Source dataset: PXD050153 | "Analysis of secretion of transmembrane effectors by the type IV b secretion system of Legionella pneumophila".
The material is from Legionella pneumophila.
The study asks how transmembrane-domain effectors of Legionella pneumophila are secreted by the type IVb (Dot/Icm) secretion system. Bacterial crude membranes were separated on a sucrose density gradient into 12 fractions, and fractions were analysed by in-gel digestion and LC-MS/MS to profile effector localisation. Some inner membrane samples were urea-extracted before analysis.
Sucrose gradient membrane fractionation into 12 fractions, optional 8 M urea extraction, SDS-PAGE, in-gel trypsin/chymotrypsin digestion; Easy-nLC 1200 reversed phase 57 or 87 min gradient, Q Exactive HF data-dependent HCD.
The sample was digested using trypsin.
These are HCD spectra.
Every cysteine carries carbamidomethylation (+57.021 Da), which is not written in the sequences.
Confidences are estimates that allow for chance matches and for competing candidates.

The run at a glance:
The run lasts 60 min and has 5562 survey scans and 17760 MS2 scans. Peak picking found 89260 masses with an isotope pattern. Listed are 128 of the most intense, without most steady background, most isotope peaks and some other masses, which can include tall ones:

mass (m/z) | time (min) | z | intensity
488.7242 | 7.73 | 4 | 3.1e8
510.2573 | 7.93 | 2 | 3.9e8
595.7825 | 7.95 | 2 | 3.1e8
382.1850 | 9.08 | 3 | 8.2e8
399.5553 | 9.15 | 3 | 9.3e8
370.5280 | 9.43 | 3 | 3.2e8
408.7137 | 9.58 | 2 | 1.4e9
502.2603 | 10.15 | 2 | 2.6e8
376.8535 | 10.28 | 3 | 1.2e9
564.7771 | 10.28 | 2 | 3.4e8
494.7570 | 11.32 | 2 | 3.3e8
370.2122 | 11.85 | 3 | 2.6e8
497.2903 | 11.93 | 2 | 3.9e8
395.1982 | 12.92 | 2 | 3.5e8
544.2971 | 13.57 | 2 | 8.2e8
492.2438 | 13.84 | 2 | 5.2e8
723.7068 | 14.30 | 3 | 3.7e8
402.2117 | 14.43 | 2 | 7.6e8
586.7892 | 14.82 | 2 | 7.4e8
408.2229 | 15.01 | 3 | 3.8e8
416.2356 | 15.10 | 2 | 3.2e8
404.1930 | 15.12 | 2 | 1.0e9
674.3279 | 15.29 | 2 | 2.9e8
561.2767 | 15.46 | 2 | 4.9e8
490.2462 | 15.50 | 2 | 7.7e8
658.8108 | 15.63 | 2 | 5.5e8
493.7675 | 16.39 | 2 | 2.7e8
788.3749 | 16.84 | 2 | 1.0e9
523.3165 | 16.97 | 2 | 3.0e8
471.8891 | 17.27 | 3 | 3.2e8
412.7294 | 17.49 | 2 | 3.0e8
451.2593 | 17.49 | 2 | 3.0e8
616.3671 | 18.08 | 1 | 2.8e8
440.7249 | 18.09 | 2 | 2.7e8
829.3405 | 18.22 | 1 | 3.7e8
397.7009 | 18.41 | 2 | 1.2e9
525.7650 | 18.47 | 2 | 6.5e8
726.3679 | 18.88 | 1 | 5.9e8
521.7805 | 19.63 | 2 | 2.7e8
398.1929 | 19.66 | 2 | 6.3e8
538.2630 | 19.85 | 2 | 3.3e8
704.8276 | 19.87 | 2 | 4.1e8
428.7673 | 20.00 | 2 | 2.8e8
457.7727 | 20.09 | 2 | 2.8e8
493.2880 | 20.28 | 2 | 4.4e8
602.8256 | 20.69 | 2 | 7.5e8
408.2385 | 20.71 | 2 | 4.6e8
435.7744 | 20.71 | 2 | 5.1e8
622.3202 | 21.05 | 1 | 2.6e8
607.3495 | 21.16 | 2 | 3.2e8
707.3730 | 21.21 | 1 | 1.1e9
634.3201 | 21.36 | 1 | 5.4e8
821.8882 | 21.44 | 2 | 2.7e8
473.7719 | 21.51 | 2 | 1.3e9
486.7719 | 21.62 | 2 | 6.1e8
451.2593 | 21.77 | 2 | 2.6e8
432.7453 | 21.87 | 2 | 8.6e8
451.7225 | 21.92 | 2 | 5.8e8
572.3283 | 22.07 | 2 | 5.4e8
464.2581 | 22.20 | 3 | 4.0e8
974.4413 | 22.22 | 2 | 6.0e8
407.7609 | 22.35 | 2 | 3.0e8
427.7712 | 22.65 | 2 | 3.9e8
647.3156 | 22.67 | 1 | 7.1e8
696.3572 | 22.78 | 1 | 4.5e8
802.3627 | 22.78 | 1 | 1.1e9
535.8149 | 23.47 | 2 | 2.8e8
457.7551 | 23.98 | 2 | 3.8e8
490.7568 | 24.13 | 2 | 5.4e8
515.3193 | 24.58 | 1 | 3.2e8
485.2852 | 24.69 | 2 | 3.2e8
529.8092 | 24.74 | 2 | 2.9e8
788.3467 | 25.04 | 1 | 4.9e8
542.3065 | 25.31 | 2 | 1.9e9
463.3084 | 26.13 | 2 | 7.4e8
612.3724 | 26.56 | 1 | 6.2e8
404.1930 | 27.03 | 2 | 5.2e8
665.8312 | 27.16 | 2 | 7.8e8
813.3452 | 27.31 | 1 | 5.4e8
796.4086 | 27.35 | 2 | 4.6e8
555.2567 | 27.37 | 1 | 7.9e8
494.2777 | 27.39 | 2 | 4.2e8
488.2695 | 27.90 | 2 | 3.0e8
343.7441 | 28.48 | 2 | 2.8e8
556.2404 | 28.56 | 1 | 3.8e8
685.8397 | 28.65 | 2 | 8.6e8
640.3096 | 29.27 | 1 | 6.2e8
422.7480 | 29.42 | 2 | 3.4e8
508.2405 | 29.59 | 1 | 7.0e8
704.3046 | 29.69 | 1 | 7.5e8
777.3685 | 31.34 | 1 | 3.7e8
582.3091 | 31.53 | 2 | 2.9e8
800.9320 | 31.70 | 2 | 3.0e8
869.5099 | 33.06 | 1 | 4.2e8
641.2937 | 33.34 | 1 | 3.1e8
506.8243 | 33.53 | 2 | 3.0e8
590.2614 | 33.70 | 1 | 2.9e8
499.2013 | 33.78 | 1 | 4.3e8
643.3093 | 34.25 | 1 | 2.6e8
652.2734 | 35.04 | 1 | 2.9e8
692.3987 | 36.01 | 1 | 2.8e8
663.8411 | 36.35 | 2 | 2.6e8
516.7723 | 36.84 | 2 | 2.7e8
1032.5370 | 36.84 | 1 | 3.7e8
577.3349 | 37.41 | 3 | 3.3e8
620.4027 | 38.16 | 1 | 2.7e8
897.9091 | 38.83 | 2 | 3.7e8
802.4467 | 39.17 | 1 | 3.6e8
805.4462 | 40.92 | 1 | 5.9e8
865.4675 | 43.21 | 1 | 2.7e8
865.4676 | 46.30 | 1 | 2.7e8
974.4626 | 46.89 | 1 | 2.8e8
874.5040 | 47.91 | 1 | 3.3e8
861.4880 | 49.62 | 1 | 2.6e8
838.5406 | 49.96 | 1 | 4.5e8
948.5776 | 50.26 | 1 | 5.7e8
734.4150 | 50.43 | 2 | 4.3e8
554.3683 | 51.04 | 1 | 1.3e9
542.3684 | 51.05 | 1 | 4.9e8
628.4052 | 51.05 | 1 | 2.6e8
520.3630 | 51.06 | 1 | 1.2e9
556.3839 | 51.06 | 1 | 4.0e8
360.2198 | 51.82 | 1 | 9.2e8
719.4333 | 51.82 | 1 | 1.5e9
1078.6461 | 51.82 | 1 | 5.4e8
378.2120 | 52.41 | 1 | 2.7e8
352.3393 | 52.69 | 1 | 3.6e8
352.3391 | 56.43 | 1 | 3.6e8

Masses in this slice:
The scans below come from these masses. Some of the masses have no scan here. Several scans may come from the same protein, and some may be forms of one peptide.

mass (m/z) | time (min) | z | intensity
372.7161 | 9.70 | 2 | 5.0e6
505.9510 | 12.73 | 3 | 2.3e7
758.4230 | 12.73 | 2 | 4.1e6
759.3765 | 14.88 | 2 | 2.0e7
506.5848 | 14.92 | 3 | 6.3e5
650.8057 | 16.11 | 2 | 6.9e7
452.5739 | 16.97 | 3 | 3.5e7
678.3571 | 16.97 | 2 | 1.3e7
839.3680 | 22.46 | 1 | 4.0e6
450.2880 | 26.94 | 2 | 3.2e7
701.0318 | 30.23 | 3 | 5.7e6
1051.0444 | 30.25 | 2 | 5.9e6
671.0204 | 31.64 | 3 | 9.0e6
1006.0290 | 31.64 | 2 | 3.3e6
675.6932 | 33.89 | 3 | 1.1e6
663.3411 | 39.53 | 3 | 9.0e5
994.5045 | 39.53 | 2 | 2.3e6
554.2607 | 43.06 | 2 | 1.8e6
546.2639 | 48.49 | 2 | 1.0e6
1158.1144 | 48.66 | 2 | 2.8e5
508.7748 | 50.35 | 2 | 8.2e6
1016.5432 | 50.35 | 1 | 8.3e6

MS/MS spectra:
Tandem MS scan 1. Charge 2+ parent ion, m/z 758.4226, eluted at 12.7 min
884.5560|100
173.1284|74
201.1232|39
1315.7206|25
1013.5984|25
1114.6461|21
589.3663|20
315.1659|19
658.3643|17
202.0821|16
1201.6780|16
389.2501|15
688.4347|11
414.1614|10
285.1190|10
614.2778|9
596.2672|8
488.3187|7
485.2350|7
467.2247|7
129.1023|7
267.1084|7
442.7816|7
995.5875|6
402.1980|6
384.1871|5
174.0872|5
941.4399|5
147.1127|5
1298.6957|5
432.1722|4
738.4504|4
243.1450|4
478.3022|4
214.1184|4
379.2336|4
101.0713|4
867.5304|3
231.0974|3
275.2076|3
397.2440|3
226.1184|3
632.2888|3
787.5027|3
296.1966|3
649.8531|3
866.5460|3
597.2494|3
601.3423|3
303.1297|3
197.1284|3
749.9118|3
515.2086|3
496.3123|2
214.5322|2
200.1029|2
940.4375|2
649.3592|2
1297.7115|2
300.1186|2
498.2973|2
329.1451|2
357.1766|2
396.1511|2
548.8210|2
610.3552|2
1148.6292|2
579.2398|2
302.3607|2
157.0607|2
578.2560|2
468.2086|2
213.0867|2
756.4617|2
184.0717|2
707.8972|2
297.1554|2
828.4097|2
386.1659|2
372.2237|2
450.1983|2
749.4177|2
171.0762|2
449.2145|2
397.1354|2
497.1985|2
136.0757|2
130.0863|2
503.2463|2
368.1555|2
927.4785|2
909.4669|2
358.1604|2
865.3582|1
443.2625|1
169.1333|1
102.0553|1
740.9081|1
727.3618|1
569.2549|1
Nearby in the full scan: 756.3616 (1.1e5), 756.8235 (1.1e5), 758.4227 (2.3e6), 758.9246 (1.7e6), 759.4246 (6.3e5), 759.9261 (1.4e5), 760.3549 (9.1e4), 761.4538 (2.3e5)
Rank 1: TVNSTEPVVTVNKK
Certainty: 99%
Alternatives: none in contention
Peaks accounted for: 102.0553 -> E immonium, 129.1023 -> y1-H2O, 130.0863 -> y1-NH3, 147.1127 -> y1, 169.1333 -> internal-PV-CO, 173.1284 -> a2, 174.0872 -> internal-NS-CO, 184.0717 -> internal-NS-H2O, 197.1284 -> internal-PV, 201.1232 -> b2, 202.0821 -> internal-NS, 213.0867 -> internal-TE-H2O, 214.1184 -> internal-VN, 231.0974 -> internal-TE, 243.1450 -> internal-NK, 275.2076 -> y2, 285.1190 -> internal-NST-H2O, 296.1966 -> internal-PVV, 297.1554 -> b3-H2O, 303.1297 -> internal-NST, 315.1659 -> b3, 372.2237 -> y3-NH3, 384.1871 -> b4-H2O, 389.2501 -> y3, 397.2440 -> internal-PVVT, 402.1980 -> b4, 432.1722 -> internal-NSTE, 442.7816 -> y8++, 443.2625 -> internal-TVNK, 485.2350 -> b5-H2O, 488.3187 -> y4, 496.3123 -> internal-PVVTV, 498.2973 -> y9-H2O++, 503.2463 -> b5, 548.8210 -> y10-H2O++, 589.3663 -> y5, 601.3423 -> y11++, 610.3552 -> internal-PVVTVN, 614.2778 -> b6-H2O, 632.2888 -> b6, 649.3592 -> y12-H2O++, 649.8531 -> y12-NH3++, 658.3643 -> y12++, 688.4347 -> y6, 707.8972 -> y13++, 749.4177 -> parent-H2O++, 749.9118 -> parent-NH3++, 787.5027 -> y7, 828.4097 -> b8, 866.5460 -> y8-H2O, 867.5304 -> y8-NH3, 884.5560 -> y8, 909.4669 -> b9-H2O, 927.4785 -> b9, 995.5875 -> y9-H2O, 1013.5984 -> y9, 1114.6461 -> y10, 1201.6780 -> y11, 1297.7115 -> y12-H2O, 1298.6957 -> y12-NH3, 1315.7206 -> y12

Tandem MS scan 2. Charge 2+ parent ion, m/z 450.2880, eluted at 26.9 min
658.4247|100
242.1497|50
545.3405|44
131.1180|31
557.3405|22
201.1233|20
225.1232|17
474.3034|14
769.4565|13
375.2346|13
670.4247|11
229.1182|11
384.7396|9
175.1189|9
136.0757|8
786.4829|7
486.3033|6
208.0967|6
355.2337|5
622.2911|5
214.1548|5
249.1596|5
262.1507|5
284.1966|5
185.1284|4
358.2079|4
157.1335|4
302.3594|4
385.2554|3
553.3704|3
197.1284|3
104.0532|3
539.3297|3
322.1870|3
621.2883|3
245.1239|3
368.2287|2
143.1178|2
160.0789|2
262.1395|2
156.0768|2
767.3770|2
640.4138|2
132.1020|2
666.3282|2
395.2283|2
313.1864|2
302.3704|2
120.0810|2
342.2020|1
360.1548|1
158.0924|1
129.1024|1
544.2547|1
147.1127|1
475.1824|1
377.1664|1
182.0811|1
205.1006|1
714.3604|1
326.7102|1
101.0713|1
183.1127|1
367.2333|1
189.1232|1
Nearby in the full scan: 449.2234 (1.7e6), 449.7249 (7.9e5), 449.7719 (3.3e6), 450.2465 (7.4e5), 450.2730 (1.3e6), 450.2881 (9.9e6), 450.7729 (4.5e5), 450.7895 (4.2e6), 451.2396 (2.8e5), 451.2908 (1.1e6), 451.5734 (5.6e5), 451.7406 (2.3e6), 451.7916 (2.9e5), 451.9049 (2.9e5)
Rank 1: LQLAVISR
Certainty: 99%
Alternatives: none in contention
Peaks accounted for: 101.0713 -> Q immonium, 157.1335 -> internal-LA-CO, 158.0924 -> y1-NH3, 175.1189 -> y1, 183.1127 -> internal-IS-H2O, 185.1284 -> internal-LA, 201.1233 -> internal-IS, 214.1548 -> a2, 225.1232 -> b2-NH3, 242.1497 -> b2, 245.1239 -> y2-NH3, 262.1507 -> y2, 284.1966 -> internal-LAV, 313.1864 -> internal-QLA, 355.2337 -> b3, 358.2079 -> y3-NH3, 375.2346 -> y3, 384.7396 -> y7-H2O++, 474.3034 -> y4, 545.3405 -> y5, 640.4138 -> y6-H2O, 658.4247 -> y6, 769.4565 -> y7-NH3, 786.4829 -> y7

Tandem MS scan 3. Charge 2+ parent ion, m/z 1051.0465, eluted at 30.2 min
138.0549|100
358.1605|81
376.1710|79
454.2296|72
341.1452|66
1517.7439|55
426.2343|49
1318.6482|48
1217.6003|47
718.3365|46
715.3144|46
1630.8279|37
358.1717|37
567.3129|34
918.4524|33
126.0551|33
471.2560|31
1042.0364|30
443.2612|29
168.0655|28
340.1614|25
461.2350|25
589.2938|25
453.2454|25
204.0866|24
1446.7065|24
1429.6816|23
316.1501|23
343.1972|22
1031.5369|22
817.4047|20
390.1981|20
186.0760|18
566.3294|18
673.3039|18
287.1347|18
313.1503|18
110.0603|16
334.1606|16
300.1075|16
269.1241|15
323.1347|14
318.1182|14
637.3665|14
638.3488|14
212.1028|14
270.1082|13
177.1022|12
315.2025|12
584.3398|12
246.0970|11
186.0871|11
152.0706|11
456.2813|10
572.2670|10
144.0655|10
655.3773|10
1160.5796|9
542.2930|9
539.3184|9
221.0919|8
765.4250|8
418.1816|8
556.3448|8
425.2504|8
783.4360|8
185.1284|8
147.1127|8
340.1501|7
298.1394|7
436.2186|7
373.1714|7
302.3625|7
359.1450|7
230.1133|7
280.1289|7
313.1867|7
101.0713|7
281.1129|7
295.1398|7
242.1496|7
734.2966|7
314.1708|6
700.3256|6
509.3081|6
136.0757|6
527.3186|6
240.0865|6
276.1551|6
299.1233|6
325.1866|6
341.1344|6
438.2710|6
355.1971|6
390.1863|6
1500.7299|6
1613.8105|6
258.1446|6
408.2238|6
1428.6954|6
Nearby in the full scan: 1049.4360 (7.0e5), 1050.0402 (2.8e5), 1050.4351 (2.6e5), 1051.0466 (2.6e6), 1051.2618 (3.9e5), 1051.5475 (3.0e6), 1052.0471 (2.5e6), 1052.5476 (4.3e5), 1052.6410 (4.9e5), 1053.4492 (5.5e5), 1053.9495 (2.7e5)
Rank 1: QGTAILAQTGELTVEQANEK
Certainty: 99%
Alternatives: none in contention
Peaks accounted for: 101.0713 -> a1, 147.1127 -> y1, 185.1284 -> internal-AI, 186.0871 -> b2, 212.1028 -> internal-QT-H2O, 230.1133 -> internal-QT, 258.1446 -> y2-H2O, 269.1241 -> b3-H2O, 270.1082 -> b3-NH3, 276.1551 -> y2, 287.1347 -> b3, 313.1867 -> internal-LAQ, 340.1614 -> b4-H2O, 341.1452 -> b4-NH3, 343.1972 -> internal-GTAI, 358.1717 -> b4, 373.1714 -> y3-NH3, 390.1981 -> y3, 443.2612 -> a5, 453.2454 -> b5-H2O, 454.2296 -> b5-NH3, 461.2350 -> y4, 471.2560 -> b5, 556.3448 -> a6, 566.3294 -> b6-H2O, 567.3129 -> b6-NH3, 572.2670 -> y5-NH3, 584.3398 -> b6, 589.2938 -> y5, 637.3665 -> b7-H2O, 638.3488 -> b7-NH3, 655.3773 -> b7, 700.3256 -> y6-H2O, 718.3365 -> y6, 765.4250 -> b8-H2O, 783.4360 -> b8, 817.4047 -> y7, 918.4524 -> y8, 1031.5369 -> y9, 1042.0364 -> parent-H2O++, 1160.5796 -> y10, 1217.6003 -> y11, 1318.6482 -> y12, 1428.6954 -> y13-H2O, 1429.6816 -> y13-NH3, 1446.7065 -> y13, 1500.7299 -> y14-NH3, 1517.7439 -> y14, 1613.8105 -> y15-NH3, 1630.8279 -> y15

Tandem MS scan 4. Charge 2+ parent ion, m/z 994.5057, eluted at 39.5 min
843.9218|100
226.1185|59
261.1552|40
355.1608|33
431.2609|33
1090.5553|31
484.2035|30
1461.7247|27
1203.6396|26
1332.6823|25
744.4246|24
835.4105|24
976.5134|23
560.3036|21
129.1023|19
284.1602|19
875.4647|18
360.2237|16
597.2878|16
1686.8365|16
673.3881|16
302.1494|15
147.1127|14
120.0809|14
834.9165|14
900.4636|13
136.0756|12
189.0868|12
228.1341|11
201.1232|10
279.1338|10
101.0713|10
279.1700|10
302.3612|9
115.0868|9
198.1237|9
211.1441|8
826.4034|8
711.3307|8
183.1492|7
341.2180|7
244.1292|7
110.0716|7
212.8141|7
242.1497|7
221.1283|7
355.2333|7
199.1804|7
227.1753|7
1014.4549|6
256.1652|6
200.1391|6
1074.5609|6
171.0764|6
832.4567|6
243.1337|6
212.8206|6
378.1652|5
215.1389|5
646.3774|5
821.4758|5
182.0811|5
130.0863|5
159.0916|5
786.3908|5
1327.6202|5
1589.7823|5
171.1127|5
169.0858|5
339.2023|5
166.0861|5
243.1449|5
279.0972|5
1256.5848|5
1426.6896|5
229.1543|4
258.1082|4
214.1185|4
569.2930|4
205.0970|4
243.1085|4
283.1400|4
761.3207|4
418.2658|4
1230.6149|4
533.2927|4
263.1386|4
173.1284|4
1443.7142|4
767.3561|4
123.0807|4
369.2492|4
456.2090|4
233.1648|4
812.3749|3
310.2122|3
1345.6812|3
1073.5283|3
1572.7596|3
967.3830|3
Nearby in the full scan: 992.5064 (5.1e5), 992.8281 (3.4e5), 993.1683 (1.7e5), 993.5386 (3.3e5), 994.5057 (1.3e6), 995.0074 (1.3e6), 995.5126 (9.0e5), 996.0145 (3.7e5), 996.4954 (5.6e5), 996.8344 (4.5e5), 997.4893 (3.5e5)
Rank 1: TSLPQEELNTMALEAVNK
Certainty: 99%
Alternatives: none in contention
Peaks accounted for: 101.0713 -> Q immonium, 129.1023 -> y1-H2O, 130.0863 -> y1-NH3, 147.1127 -> y1, 171.0764 -> b2-H2O, 171.1127 -> internal-AV, 173.1284 -> internal-SL-CO, 183.1492 -> internal-LP-CO, 189.0868 -> b2, 198.1237 -> internal-PQ-CO, 200.1391 -> internal-LN-CO, 201.1232 -> internal-SL, 211.1441 -> internal-LP, 214.1185 -> internal-VN, 215.1389 -> internal-EL-CO, 226.1185 -> internal-PQ, 228.1341 -> internal-LN, 243.1337 -> internal-EL, 243.1449 -> y2-H2O, 244.1292 -> y2-NH3, 258.1082 -> internal-QE, 261.1552 -> y2, 284.1602 -> b3-H2O, 339.2023 -> internal-LPQ, 355.1608 -> internal-PQE, 360.2237 -> y3, 431.2609 -> y4, 484.2035 -> internal-PQEE, 560.3036 -> y5, 597.2878 -> internal-PQEEL, 673.3881 -> y6, 711.3307 -> internal-PQEELN, 744.4246 -> y7, 767.3561 -> b7-H2O, 786.3908 -> y14-H2O++, 834.9165 -> y15-H2O++, 835.4105 -> y15-NH3++, 843.9218 -> y15++, 875.4647 -> y8, 900.4636 -> y16++, 976.5134 -> y9, 1073.5283 -> y10-NH3, 1090.5553 -> y10, 1203.6396 -> y11, 1332.6823 -> y12, 1443.7142 -> y13-H2O, 1461.7247 -> y13, 1572.7596 -> y14-NH3, 1589.7823 -> y14, 1686.8365 -> y15

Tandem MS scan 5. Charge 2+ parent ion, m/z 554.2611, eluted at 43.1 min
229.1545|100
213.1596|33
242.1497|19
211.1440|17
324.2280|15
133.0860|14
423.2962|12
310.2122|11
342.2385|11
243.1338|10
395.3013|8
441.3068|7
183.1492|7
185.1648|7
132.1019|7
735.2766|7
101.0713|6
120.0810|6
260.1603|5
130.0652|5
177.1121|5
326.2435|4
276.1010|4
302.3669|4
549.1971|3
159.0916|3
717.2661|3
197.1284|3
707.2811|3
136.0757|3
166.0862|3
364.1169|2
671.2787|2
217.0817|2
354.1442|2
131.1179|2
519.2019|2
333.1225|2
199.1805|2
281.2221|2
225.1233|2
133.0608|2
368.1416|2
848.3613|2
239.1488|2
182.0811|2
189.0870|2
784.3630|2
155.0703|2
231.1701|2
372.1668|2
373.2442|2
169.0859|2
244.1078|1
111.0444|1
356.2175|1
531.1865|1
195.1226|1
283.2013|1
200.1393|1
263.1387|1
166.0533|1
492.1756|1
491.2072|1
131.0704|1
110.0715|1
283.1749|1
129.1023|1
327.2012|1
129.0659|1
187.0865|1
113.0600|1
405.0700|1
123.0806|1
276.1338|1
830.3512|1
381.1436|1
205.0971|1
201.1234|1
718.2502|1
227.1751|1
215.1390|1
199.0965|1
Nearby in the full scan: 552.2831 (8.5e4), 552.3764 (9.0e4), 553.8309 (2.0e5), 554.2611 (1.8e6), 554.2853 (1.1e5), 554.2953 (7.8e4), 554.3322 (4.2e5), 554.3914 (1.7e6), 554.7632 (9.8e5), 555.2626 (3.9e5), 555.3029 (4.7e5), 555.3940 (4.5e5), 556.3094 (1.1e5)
Rank 1: SEM[+15.9949]QGWLQL
Certainty: 90%
Alternatives: none in contention
Peaks accounted for: 101.0713 -> Q immonium, 132.1019 -> y1, 159.0916 -> W immonium, 189.0870 -> a2, 217.0817 -> b2, 242.1497 -> y2-H2O, 243.1338 -> y2-NH3, 260.1603 -> y2, 356.2175 -> y3-NH3, 364.1169 -> b3, 373.2442 -> y3, 492.1756 -> b4, 531.1865 -> b5-H2O, 549.1971 -> b5, 671.2787 -> b6-CH4SO, 707.2811 -> a6, 717.2661 -> b6-H2O, 718.2502 -> b6-NH3, 735.2766 -> b6, 784.3630 -> b7-CH4SO, 830.3512 -> b7-H2O, 848.3613 -> b7

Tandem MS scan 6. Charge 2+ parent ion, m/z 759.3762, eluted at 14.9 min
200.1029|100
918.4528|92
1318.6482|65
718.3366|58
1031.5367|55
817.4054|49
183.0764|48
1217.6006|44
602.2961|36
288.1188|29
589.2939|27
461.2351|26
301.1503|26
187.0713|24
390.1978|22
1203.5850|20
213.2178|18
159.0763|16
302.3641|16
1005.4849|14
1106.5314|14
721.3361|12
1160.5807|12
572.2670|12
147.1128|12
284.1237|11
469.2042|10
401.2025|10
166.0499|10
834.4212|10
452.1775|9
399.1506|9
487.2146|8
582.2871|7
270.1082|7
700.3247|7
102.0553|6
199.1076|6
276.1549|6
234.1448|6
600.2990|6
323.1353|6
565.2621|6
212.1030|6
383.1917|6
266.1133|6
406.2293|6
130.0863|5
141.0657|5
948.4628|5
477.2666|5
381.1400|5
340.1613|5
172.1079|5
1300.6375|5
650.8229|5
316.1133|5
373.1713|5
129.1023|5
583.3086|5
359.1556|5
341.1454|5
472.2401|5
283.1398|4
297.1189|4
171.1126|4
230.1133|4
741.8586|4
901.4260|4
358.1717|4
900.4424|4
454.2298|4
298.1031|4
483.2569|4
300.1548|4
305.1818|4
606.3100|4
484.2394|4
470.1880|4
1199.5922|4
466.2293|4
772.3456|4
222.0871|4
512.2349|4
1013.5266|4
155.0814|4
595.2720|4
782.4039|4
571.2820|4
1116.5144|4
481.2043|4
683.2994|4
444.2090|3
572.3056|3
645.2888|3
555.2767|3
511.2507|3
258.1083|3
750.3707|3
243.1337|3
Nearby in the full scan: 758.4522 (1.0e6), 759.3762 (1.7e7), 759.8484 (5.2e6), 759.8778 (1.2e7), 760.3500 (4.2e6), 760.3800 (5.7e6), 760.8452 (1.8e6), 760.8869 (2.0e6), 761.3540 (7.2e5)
Compared with scan 3, this peptide measures about 583.34 Da lighter. Shared peaks include that scan's y5, y6, y7, y8, y9, y10, y11 and y12.
Rank 1: AQTGELTVEQANEK
Certainty: 99%
Alternatives: none in contention
Peaks accounted for: 102.0553 -> E immonium, 129.1023 -> y1-H2O, 130.0863 -> y1-NH3, 141.0657 -> internal-TG-H2O, 147.1128 -> y1, 159.0763 -> internal-TG, 172.1079 -> a2, 183.0764 -> b2-NH3, 187.0713 -> internal-GE, 200.1029 -> b2, 212.1030 -> internal-QT-H2O, 230.1133 -> internal-QT, 243.1337 -> internal-EL, 258.1083 -> internal-EQ, 270.1082 -> internal-TGE-H2O, 276.1549 -> y2, 283.1398 -> b3-H2O, 284.1237 -> b3-NH3, 288.1188 -> internal-TGE, 300.1548 -> internal-GEL, 301.1503 -> b3, 340.1613 -> b4-H2O, 341.1454 -> b4-NH3, 358.1717 -> b4, 373.1713 -> y3-NH3, 390.1978 -> y3, 401.2025 -> internal-TGEL, 444.2090 -> y4-NH3, 461.2351 -> y4, 469.2042 -> b5-H2O, 470.1880 -> b5-NH3, 487.2146 -> b5, 571.2820 -> y5-H2O, 572.2670 -> y5-NH3, 572.3056 -> a6, 582.2871 -> b6-H2O, 589.2939 -> y5, 600.2990 -> b6, 650.8229 -> y12-H2O++, 700.3247 -> y6-H2O, 718.3366 -> y6, 750.3707 -> parent-H2O++, 782.4039 -> b8-H2O, 817.4054 -> y7, 900.4424 -> y8-H2O, 901.4260 -> y8-NH3, 918.4528 -> y8, 1013.5266 -> y9-H2O, 1031.5367 -> y9, 1160.5807 -> y10, 1199.5922 -> y11-H2O, 1217.6006 -> y11, 1300.6375 -> y12-H2O, 1318.6482 -> y12

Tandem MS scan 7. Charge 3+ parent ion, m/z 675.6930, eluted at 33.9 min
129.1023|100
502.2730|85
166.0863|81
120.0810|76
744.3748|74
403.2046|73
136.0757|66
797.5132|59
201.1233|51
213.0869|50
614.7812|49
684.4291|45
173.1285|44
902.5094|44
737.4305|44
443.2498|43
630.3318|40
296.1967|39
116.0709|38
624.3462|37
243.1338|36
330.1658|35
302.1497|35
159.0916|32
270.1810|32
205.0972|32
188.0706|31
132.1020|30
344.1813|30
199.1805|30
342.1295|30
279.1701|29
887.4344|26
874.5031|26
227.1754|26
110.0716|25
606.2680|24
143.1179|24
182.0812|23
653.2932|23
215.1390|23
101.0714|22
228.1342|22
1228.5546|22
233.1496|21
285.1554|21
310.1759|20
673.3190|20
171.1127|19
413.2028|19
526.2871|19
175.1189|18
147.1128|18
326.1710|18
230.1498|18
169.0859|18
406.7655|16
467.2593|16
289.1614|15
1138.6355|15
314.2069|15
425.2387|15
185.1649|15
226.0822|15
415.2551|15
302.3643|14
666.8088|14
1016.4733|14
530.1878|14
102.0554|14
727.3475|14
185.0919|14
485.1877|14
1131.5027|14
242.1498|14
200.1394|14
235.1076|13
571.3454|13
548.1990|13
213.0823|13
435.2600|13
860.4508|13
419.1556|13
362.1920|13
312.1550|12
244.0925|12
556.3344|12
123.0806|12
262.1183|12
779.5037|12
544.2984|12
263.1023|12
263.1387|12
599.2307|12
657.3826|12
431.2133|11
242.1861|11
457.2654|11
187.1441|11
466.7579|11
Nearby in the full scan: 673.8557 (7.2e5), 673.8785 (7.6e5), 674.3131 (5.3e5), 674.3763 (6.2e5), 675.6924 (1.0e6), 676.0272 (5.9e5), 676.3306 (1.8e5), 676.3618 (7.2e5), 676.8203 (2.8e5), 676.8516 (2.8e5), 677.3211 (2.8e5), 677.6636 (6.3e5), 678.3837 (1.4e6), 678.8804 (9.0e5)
Rank 1: IKLESLLPDEE[+14.0157]NQVNNR
Certainty: 90%
Alternatives: none in contention
Peaks accounted for: 101.0714 -> Q immonium, 102.0554 -> E immonium, 175.1189 -> y1, 242.1861 -> b2, 289.1614 -> y2, 296.1967 -> internal-SLL-H2O, 312.1550 -> internal-LES-H2O, 314.2069 -> internal-SLL, 326.1710 -> internal-LPD, 330.1658 -> internal-LES, 342.1295 -> internal-PDE, 403.2046 -> y3, 443.2498 -> internal-LESL, 485.1877 -> internal-PDEE[+14.0157], 502.2730 -> y4, 571.3454 -> b5, 599.2307 -> internal-PDEE[+14.0157]N, 606.2680 -> y10-NH3++, 614.7812 -> y10++, 630.3318 -> y5, 684.4291 -> b6, 727.3475 -> y6-NH3, 744.3748 -> y6, 779.5037 -> b7-H2O, 797.5132 -> b7, 860.4508 -> b15-NH3++, 887.4344 -> y7, 1016.4733 -> y8, 1131.5027 -> y9, 1138.6355 -> b10, 1228.5546 -> y10

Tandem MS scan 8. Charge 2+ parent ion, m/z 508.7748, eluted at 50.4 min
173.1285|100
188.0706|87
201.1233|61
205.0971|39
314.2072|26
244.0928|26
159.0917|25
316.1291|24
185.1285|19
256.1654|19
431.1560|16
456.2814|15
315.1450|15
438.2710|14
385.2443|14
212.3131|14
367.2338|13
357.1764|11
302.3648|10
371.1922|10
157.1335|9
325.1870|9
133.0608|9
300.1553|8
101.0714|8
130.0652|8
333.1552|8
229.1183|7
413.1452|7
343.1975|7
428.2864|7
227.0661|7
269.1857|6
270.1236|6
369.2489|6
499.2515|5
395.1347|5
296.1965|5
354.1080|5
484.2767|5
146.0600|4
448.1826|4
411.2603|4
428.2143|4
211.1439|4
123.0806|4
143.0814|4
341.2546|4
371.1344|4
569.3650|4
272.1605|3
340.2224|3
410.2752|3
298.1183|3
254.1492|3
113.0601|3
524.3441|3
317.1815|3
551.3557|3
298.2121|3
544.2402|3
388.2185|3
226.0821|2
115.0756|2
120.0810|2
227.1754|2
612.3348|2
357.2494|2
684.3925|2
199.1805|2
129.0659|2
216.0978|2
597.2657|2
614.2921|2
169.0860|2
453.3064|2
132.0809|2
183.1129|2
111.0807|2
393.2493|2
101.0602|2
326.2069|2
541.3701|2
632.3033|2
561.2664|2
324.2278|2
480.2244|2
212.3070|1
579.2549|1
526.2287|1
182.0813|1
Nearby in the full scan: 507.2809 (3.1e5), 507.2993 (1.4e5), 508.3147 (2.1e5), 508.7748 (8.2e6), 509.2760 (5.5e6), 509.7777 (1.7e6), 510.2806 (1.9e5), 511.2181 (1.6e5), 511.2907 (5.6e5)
Rank 1: SLLAALDQW
Certainty: 99%
Alternatives: none in contention
Peaks accounted for: 101.0714 -> Q immonium, 143.0814 -> internal-AA, 157.1335 -> internal-LA-CO, 159.0917 -> W immonium, 173.1285 -> a2, 183.1129 -> b2-H2O, 185.1285 -> internal-LA, 199.1805 -> internal-LL-CO, 201.1233 -> b2, 205.0971 -> y1, 216.0978 -> internal-DQ-CO, 227.1754 -> internal-LL, 229.1183 -> internal-LD, 244.0928 -> internal-DQ, 256.1654 -> internal-LAA, 296.1965 -> b3-H2O, 298.2121 -> internal-LLA, 300.1553 -> internal-ALD, 314.2072 -> b3, 315.1450 -> y2-H2O, 316.1291 -> y2-NH3, 333.1552 -> y2, 357.1764 -> internal-LDQ, 357.2494 -> a4, 367.2338 -> b4-H2O, 369.2489 -> internal-LLAA, 371.1922 -> internal-AALD, 385.2443 -> b4, 428.2143 -> internal-ALDQ, 428.2864 -> a5, 431.1560 -> y3-NH3, 438.2710 -> b5-H2O, 448.1826 -> y3, 456.2814 -> b5, 541.3701 -> a6, 544.2402 -> y4-NH3, 551.3557 -> b6-H2O, 561.2664 -> y4, 569.3650 -> b6, 614.2921 -> y5-H2O, 632.3033 -> y5, 684.3925 -> b7

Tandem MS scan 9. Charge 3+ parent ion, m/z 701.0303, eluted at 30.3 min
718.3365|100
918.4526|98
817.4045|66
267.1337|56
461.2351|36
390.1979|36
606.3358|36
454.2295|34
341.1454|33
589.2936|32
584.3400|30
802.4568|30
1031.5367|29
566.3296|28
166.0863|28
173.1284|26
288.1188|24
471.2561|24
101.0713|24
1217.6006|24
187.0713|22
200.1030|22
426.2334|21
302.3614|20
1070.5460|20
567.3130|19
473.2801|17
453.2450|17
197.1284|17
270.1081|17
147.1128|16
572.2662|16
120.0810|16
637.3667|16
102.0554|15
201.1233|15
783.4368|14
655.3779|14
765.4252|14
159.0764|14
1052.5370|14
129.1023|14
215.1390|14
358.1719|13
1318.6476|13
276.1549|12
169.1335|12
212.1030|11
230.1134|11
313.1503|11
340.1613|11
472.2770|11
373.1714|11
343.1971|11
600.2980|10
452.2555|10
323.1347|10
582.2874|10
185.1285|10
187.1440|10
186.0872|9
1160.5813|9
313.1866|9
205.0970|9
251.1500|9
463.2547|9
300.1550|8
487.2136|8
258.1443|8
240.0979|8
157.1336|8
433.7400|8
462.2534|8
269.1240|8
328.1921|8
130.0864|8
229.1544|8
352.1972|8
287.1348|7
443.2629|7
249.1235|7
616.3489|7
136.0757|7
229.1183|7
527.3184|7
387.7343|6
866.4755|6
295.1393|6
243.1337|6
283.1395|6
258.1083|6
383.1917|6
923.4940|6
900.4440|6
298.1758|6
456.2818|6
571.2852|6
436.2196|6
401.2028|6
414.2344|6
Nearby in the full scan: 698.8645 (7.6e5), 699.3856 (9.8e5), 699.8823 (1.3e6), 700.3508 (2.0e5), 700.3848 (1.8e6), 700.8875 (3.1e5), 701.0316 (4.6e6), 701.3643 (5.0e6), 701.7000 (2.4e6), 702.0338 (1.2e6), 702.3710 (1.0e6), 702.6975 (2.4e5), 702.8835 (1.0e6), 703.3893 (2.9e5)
Same neutral mass as scan 3, in a different charge state and at about the same time. Shared peaks include scan 3's y5, y6, y7, y8, y9, y10, y11 and y12.
Rank 1: QGTAILAQTGELTVEQANEK
Certainty: 99%
Alternatives: none in contention
Peaks accounted for: 101.0713 -> a1, 102.0554 -> E immonium, 129.1023 -> y1-H2O, 130.0864 -> y1-NH3, 147.1128 -> y1, 157.1336 -> internal-AI-CO, 159.0764 -> internal-GT, 173.1284 -> internal-TV-CO, 185.1285 -> internal-AI, 186.0872 -> b2, 187.0713 -> internal-GE, 187.1440 -> internal-LT-CO, 197.1284 -> internal-LT-H2O, 200.1030 -> internal-AQ, 201.1233 -> internal-TV, 212.1030 -> internal-QT-H2O, 215.1390 -> internal-LT, 229.1183 -> internal-VE, 230.1134 -> internal-QT, 240.0979 -> internal-EQ-H2O, 243.1337 -> internal-EL, 258.1083 -> internal-EQ, 258.1443 -> y2-H2O, 269.1240 -> b3-H2O, 270.1081 -> b3-NH3, 276.1549 -> y2, 287.1348 -> b3, 288.1188 -> internal-TGE, 300.1550 -> internal-GEL, 313.1866 -> internal-LAQ, 340.1613 -> b4-H2O, 341.1454 -> b4-NH3, 343.1971 -> internal-GTAI, 358.1719 -> b4, 373.1714 -> y3-NH3, 390.1979 -> y3, 401.2028 -> internal-TGEL, 414.2344 -> internal-LAQT, 443.2629 -> a5, 453.2450 -> b5-H2O, 454.2295 -> b5-NH3, 461.2351 -> y4, 471.2561 -> b5, 566.3296 -> b6-H2O, 567.3130 -> b6-NH3, 571.2852 -> y5-H2O, 572.2662 -> y5-NH3, 584.3400 -> b6, 589.2936 -> y5, 600.2980 -> y11-H2O++, 637.3667 -> b7-H2O, 655.3779 -> b7, 718.3365 -> y6, 765.4252 -> b8-H2O, 783.4368 -> b8, 817.4045 -> y7, 866.4755 -> b9-H2O, 900.4440 -> y8-H2O, 918.4526 -> y8, 923.4940 -> b10-H2O, 1031.5367 -> y9, 1052.5370 -> b11-H2O, 1070.5460 -> b11, 1160.5813 -> y10, 1217.6006 -> y11, 1318.6476 -> y12

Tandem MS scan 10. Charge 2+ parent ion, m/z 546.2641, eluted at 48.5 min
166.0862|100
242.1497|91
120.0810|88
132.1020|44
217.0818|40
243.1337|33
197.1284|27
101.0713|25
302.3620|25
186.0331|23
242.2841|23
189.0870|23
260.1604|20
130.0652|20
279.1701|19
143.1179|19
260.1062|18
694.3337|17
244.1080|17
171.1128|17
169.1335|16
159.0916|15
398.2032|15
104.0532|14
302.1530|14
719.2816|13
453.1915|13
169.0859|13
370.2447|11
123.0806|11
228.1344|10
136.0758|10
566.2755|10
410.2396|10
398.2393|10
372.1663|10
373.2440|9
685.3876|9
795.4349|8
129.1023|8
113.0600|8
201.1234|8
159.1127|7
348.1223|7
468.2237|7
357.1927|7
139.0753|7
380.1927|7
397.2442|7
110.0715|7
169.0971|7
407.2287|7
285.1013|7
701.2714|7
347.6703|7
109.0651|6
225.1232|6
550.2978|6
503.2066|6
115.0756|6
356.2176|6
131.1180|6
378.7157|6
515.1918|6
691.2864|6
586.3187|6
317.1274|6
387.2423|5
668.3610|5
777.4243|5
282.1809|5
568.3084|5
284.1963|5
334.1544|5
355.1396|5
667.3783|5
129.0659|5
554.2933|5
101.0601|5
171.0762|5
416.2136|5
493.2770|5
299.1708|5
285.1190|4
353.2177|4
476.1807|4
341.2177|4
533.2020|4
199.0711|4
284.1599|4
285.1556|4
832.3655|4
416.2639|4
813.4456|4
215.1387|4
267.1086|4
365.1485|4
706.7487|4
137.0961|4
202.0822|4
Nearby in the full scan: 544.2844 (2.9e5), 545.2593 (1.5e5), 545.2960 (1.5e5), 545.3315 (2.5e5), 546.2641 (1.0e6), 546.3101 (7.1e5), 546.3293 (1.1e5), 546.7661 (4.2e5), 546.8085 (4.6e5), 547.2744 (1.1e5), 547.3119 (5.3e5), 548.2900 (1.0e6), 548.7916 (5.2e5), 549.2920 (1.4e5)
Against scan 5, this peptide measures about 15.99 Da lighter. Recurring here: that scan's b2, y1, y2 and y3. Moved by the same mass: scan 5's b3 to 348.1223, b4 to 476.1807, b5 to 533.2020, b6 to 719.2816, b7 to 832.3655.
Rank 1: SEMQGWLQL
Certainty: 99%
Alternatives: none in contention
Peaks accounted for: 101.0713 -> Q immonium, 104.0532 -> M immonium, 132.1020 -> y1, 159.0916 -> W immonium, 189.0870 -> a2, 199.0711 -> b2-H2O, 217.0818 -> b2, 242.1497 -> y2-H2O, 243.1337 -> y2-NH3, 260.1604 -> y2, 317.1274 -> internal-MQG, 348.1223 -> b3, 356.2176 -> y3-NH3, 357.1927 -> internal-GWL, 372.1663 -> internal-QGW, 373.2440 -> y3, 476.1807 -> b4, 503.2066 -> internal-MQGW, 515.1918 -> b5-H2O, 533.2020 -> b5, 691.2864 -> a6, 701.2714 -> b6-H2O, 719.2816 -> b6, 832.3655 -> b7

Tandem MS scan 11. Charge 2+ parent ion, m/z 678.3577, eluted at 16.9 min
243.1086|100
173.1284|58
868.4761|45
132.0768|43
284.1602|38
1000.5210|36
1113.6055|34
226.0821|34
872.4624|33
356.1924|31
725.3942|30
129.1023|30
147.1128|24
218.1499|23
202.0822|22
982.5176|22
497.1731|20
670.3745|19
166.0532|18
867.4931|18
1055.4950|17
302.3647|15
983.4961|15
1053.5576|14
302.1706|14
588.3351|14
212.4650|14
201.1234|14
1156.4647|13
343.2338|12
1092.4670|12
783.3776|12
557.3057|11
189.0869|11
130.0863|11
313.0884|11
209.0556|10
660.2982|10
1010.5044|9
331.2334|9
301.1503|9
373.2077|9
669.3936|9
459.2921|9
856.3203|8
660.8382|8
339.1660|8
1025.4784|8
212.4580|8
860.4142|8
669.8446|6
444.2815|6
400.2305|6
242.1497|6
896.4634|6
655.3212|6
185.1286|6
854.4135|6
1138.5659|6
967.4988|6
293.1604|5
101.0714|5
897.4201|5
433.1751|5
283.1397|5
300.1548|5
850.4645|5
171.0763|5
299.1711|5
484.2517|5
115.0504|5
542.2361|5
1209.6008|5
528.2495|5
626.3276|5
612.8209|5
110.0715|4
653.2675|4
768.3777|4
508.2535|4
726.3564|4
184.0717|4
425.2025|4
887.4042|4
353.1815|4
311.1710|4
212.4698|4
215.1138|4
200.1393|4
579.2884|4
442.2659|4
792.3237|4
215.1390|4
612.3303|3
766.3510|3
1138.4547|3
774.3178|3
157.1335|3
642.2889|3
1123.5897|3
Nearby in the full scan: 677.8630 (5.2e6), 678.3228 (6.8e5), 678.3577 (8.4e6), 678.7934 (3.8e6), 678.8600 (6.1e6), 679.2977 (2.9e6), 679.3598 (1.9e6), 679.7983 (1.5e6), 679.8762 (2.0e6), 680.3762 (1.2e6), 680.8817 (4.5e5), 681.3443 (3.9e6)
Rank 1: NQIQFHEQLAK
Certainty: 99%
Alternatives: none in contention
Peaks accounted for: 101.0714 -> Q immonium, 110.0715 -> H immonium, 129.1023 -> y1-H2O, 130.0863 -> y1-NH3, 147.1128 -> y1, 157.1335 -> internal-LA-CO, 185.1286 -> internal-LA, 200.1393 -> y2-H2O, 201.1234 -> y2-NH3, 215.1138 -> a2, 218.1499 -> y2, 226.0821 -> b2-NH3, 242.1497 -> internal-QI, 243.1086 -> b2, 331.2334 -> y3, 339.1660 -> b3-NH3, 356.1924 -> b3, 442.2659 -> y4-NH3, 459.2921 -> y4, 484.2517 -> b4, 508.2535 -> internal-HEQL, 542.2361 -> internal-QFHE, 557.3057 -> y9++, 588.3351 -> y5, 612.3303 -> y10-H2O++, 612.8209 -> y10-NH3++, 669.8446 -> parent-NH3++, 725.3942 -> y6, 768.3777 -> b6, 872.4624 -> y7, 897.4201 -> b7, 982.5176 -> y8-H2O, 983.4961 -> y8-NH3, 1000.5210 -> y8, 1025.4784 -> b8, 1113.6055 -> y9, 1138.5659 -> b9, 1209.6008 -> b10

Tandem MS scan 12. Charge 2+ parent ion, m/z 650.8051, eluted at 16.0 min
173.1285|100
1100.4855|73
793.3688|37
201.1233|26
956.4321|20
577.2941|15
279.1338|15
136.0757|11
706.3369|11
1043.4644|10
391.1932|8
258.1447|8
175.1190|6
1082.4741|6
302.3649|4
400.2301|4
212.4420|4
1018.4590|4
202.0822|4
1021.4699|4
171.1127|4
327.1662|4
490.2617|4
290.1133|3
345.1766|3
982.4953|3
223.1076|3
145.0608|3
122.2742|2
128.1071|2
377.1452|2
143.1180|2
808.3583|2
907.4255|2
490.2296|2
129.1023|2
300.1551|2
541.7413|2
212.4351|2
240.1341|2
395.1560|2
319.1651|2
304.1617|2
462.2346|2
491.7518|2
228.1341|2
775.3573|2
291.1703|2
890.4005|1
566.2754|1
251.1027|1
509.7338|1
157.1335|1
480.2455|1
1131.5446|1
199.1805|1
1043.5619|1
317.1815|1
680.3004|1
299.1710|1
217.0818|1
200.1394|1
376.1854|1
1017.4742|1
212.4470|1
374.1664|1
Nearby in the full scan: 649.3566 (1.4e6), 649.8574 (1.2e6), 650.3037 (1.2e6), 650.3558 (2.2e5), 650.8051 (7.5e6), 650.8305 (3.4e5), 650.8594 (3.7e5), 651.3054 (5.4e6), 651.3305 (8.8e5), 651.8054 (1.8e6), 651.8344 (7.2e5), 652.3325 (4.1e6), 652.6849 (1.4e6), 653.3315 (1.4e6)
Rank 1: SIGSYSESVSER
Certainty: 50%
Alternatives: SLGSYSESVSER, probability 50%
The sequence fits with Ile and with Leu.
Peaks accounted for, taking the likeliest candidate: 136.0757 -> Y immonium, 143.1180 -> internal-IG-CO, 145.0608 -> internal-GS, 171.1127 -> internal-IG, 173.1285 -> a2, 175.1190 -> y1, 201.1233 -> b2, 217.0818 -> internal-SE, 223.1076 -> internal-SY-CO, 240.1341 -> b3-H2O, 251.1027 -> internal-SY, 258.1447 -> b3, 304.1617 -> y2, 317.1815 -> a4, 327.1662 -> b4-H2O, 345.1766 -> b4, 374.1664 -> y3-NH3, 391.1932 -> y3, 395.1560 -> internal-GSYS, 490.2296 -> b5-H2O, 490.2617 -> y4, 541.7413 -> y10-H2O++, 577.2941 -> y5, 706.3369 -> y6, 775.3573 -> y7-H2O, 793.3688 -> y7, 956.4321 -> y8, 1043.4644 -> y9, 1082.4741 -> y10-H2O, 1100.4855 -> y10

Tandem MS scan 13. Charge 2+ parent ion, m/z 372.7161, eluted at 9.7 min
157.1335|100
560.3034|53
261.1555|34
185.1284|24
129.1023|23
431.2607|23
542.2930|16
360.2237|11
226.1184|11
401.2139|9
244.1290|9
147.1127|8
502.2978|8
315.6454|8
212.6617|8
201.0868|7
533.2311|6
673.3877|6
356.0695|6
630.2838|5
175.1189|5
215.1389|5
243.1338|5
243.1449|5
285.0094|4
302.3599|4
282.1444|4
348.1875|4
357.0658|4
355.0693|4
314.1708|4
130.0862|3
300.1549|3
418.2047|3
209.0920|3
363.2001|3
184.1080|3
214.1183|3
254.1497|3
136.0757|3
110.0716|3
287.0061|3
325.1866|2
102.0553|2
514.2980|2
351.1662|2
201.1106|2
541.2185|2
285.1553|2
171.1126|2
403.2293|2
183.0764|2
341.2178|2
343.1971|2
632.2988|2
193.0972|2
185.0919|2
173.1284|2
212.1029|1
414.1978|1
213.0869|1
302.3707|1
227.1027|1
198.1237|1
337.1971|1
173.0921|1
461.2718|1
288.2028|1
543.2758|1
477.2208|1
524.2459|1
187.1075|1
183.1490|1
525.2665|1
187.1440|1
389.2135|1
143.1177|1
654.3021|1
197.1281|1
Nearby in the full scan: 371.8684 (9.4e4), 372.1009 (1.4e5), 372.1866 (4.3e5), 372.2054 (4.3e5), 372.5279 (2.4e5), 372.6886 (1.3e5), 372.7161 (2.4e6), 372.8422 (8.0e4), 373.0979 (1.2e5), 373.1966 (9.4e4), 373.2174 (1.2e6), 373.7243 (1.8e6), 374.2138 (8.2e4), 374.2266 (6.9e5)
Compared with scan 4, this peptide measures about 1243.58 Da lighter. Shared peaks include scan 4's y1, y2, y3, y4, y5 and y6.
Rank 1: ALEAVNK
Certainty: 99%
Alternatives: none in contention
Peaks accounted for: 102.0553 -> E immonium, 129.1023 -> y1-H2O, 130.0862 -> y1-NH3, 143.1177 -> internal-AV-CO, 147.1127 -> y1, 157.1335 -> a2, 171.1126 -> internal-AV, 173.0921 -> internal-EA-CO, 183.0764 -> internal-EA-H2O, 185.1284 -> b2, 201.0868 -> internal-EA, 214.1183 -> internal-VN, 215.1389 -> internal-LE-CO, 243.1338 -> internal-LE, 243.1449 -> y2-H2O, 244.1290 -> y2-NH3, 261.1555 -> y2, 282.1444 -> internal-EAV-H2O, 285.1553 -> internal-AVN, 300.1549 -> internal-EAV, 314.1708 -> b3, 337.1971 -> y6++, 343.1971 -> y3-NH3, 360.2237 -> y3, 414.1978 -> internal-EAVN, 431.2607 -> y4, 542.2930 -> y5-H2O, 543.2758 -> y5-NH3, 560.3034 -> y5, 673.3877 -> y6

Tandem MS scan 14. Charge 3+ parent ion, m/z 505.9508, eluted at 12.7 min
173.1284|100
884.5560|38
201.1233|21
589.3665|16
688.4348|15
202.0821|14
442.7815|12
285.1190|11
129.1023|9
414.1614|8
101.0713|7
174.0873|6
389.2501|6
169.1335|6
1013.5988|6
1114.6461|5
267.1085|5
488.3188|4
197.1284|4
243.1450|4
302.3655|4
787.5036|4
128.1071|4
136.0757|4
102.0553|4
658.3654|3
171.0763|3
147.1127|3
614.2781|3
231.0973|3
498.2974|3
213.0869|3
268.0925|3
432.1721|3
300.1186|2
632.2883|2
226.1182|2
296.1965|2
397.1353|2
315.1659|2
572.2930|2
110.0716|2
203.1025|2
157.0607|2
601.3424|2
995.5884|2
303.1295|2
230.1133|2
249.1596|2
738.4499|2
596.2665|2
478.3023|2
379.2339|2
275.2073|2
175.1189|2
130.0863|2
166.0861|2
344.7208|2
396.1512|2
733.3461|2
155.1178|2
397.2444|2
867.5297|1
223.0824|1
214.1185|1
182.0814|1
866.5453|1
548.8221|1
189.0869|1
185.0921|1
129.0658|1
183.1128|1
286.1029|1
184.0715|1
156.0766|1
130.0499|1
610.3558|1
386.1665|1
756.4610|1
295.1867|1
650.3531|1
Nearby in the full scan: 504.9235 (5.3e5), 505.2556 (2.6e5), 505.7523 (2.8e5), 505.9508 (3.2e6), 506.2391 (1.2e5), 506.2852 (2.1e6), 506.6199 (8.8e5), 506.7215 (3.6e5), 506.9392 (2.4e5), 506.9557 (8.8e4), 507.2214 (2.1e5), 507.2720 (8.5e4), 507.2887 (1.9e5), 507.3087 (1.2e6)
The same neutral mass as scan 1, in a different charge state and at about the same time. The peaks in common include that scan's y6, y7, y8, y8++, y9, y10, y11++ and y12++.
Rank 1: TVNSTEPVVTVNKK
Certainty: 99%
Alternatives: none in contention
Peaks accounted for: 102.0553 -> E immonium, 129.1023 -> y1-H2O, 130.0863 -> y1-NH3, 147.1127 -> y1, 169.1335 -> internal-PV-CO, 171.0763 -> internal-ST-H2O, 173.1284 -> a2, 174.0873 -> internal-NS-CO, 183.1128 -> b2-H2O, 184.0715 -> internal-NS-H2O, 189.0869 -> internal-ST, 197.1284 -> internal-PV, 201.1233 -> b2, 202.0821 -> internal-NS, 203.1025 -> internal-TE-CO, 213.0869 -> internal-TE-H2O, 214.1185 -> internal-VN, 231.0973 -> internal-TE, 243.1450 -> internal-NK, 275.2073 -> y2, 285.1190 -> internal-NST-H2O, 295.1867 -> y5++, 296.1965 -> internal-PVV, 303.1295 -> internal-NST, 315.1659 -> b3, 344.7208 -> y6++, 389.2501 -> y3, 397.2444 -> internal-PVVT, 432.1721 -> internal-NSTE, 442.7815 -> y8++, 488.3188 -> y4, 498.2974 -> y9-H2O++, 548.8221 -> y10-H2O++, 589.3665 -> y5, 601.3424 -> y11++, 610.3558 -> internal-PVVTVN, 614.2781 -> b6-H2O, 632.2883 -> b6, 658.3654 -> y12++, 688.4348 -> y6, 787.5036 -> y7, 866.5453 -> y8-H2O, 867.5297 -> y8-NH3, 884.5560 -> y8, 995.5884 -> y9-H2O, 1013.5988 -> y9, 1114.6461 -> y10

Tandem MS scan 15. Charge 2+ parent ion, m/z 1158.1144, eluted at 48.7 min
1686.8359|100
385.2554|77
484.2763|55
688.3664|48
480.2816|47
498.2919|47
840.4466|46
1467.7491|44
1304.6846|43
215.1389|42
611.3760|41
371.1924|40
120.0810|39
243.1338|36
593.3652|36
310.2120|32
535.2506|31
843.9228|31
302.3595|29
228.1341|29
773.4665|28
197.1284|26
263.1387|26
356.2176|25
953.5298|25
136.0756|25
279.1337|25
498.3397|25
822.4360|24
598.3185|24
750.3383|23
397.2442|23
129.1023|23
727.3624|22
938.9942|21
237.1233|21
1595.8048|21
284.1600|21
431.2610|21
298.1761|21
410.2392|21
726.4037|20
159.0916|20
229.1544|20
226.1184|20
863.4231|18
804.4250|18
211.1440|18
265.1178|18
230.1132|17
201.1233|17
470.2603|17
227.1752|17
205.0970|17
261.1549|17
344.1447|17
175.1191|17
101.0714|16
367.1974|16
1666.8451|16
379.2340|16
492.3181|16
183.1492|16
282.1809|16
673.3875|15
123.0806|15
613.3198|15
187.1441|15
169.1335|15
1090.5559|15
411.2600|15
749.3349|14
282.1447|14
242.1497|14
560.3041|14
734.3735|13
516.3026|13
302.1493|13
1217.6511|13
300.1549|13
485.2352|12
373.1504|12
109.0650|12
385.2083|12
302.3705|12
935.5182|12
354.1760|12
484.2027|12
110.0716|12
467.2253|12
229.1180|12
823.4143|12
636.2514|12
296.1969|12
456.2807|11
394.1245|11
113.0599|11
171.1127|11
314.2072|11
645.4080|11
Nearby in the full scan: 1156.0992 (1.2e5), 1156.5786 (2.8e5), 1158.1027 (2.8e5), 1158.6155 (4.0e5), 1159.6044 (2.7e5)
Against scan 4, the neutral mass is about 327.22 Da heavier. Recurring here: that scan's y2, y4, y5, y6, y10, y15 and y15++. Shifted by that mass: that scan's b2 to 516.3026 (b5 here).
Rank 1: LTLTSLPQEELNTMALEAVNK
Certainty: 90%
Alternatives: none in contention
Peaks accounted for: 101.0714 -> Q immonium, 129.1023 -> y1-H2O, 187.1441 -> a2, 197.1284 -> b2-H2O, 215.1389 -> b2, 261.1549 -> y2, 282.1447 -> internal-EAV-H2O, 298.1761 -> internal-SLP, 300.1549 -> internal-EAV, 310.2120 -> b3-H2O, 385.2083 -> internal-ALEA, 411.2600 -> b4-H2O, 431.2610 -> y4, 484.2027 -> internal-PQEE, 498.2919 -> b5-H2O, 516.3026 -> b5, 560.3041 -> y5, 611.3760 -> b6-H2O, 673.3875 -> y6, 843.9228 -> y15++, 1090.5559 -> y10, 1686.8359 -> y15

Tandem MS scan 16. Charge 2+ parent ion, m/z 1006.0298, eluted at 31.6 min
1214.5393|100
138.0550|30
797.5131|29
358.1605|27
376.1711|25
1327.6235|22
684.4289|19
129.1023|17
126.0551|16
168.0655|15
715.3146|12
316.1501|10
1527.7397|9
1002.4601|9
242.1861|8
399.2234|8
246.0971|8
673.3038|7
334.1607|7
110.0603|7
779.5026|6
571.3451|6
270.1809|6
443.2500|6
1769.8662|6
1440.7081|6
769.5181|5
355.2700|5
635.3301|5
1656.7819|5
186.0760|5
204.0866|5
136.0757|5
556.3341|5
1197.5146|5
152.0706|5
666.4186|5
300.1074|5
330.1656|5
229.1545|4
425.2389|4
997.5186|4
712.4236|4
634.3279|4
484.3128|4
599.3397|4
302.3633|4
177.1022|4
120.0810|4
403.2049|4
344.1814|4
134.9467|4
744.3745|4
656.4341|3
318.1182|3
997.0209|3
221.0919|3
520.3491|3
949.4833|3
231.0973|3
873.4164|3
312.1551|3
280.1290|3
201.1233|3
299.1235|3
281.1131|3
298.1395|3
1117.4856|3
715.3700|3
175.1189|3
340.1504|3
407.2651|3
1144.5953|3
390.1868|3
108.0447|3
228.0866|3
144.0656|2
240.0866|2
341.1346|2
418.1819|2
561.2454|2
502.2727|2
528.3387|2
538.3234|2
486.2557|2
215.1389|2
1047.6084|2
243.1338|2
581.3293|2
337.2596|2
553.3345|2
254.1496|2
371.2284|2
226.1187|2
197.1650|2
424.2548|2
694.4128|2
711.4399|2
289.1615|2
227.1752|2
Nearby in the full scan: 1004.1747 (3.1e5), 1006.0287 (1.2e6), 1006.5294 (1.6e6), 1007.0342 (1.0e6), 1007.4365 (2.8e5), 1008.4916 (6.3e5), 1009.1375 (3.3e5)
Against scan 7, this peptide measures about 14.01 Da lighter. Recurring here: scan 7's b5, b6, b7, y1, y2, y3, y4 and y6. Shifted by that mass: scan 7's y7 to 873.4164, y8 to 1002.4601, y9 to 1117.4856, y10 to 1214.5393.
Rank 1: IKLESLLPDEENQVNNR
Certainty: 99%
Alternatives: none in contention
Peaks accounted for: 175.1189 -> y1, 201.1233 -> internal-SL, 215.1389 -> internal-LE-CO, 227.1752 -> internal-LL, 242.1861 -> b2, 243.1338 -> internal-LE, 289.1615 -> y2, 312.1551 -> internal-LES-H2O, 330.1656 -> internal-LES, 337.2596 -> b3-H2O, 355.2700 -> b3, 371.2284 -> internal-KLE, 403.2049 -> y3, 443.2500 -> internal-LESL, 484.3128 -> b4, 502.2727 -> y4, 553.3345 -> b5-H2O, 571.3451 -> b5, 656.4341 -> a6, 666.4186 -> b6-H2O, 684.4289 -> b6, 744.3745 -> y6, 769.5181 -> a7, 779.5026 -> b7-H2O, 797.5131 -> b7, 873.4164 -> y7, 949.4833 -> y16++, 997.0209 -> parent-H2O++, 997.5186 -> parent-NH3++, 1002.4601 -> y8, 1117.4856 -> y9, 1197.5146 -> y10-NH3, 1214.5393 -> y10, 1327.6235 -> y11, 1440.7081 -> y12, 1527.7397 -> y13, 1656.7819 -> y14, 1769.8662 -> y15

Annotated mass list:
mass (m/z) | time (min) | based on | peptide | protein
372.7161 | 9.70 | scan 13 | ALEAVNK | Lipoprotein (Q5ZR88)
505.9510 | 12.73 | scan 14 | TVNSTEPVVTVNKK | Lipoprotein (Q5ZR88)
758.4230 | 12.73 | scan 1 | TVNSTEPVVTVNKK | Lipoprotein (Q5ZR88)
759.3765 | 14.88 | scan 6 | AQTGELTVEQANEK | Lipoprotein (Q5ZR88)
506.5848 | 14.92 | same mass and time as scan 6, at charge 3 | AQTGELTVEQANEK | Lipoprotein (Q5ZR88)
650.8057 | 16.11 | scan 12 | SIGSYSESVSER (I or L uncertain) | Lipoprotein (Q5ZR88)
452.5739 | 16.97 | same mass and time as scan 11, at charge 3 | NQIQFHEQLAK | Lipoprotein (Q5ZR88)
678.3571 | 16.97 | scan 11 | NQIQFHEQLAK | Lipoprotein (Q5ZR88)
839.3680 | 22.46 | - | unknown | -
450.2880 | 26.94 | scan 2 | LQLAVISR | Lipoprotein (Q5ZR88)
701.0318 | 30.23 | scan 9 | QGTAILAQTGELTVEQANEK | Lipoprotein (Q5ZR88)
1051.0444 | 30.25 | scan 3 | QGTAILAQTGELTVEQANEK | Lipoprotein (Q5ZR88)
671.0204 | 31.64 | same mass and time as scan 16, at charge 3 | IKLESLLPDEENQVNNR | Lipoprotein (Q5ZR88)
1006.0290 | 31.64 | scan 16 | IKLESLLPDEENQVNNR | Lipoprotein (Q5ZR88)
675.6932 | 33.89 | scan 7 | IKLESLLPDEE[+14.0157]NQVNNR | Lipoprotein (Q5ZR88)
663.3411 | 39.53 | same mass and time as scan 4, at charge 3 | TSLPQEELNTMALEAVNK | Lipoprotein (Q5ZR88)
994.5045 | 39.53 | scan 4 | TSLPQEELNTMALEAVNK | Lipoprotein (Q5ZR88)
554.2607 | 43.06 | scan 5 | SEM[+15.9949]QGWLQL | Lipoprotein (Q5ZR88)
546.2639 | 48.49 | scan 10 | SEMQGWLQL | Lipoprotein (Q5ZR88)
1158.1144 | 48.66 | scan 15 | LTLTSLPQEELNTMALEAVNK | Lipoprotein (Q5ZR88)
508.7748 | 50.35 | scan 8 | SLLAALDQW | Lipoprotein (Q5ZR88)
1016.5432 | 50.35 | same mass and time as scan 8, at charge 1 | SLLAALDQW | Lipoprotein (Q5ZR88)

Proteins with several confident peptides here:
- Scans 1, 2, 3, 4, 5, 6, 7, 8, 9, 10, 11, 12, 13, 14, 15 and 16: 12 peptides of Lipoprotein (lpg2995, Q5ZR88). These scans cover residues 26-39, 82-101, 135-145, 149-177, 182-216 and 224-232 of its 603 residues.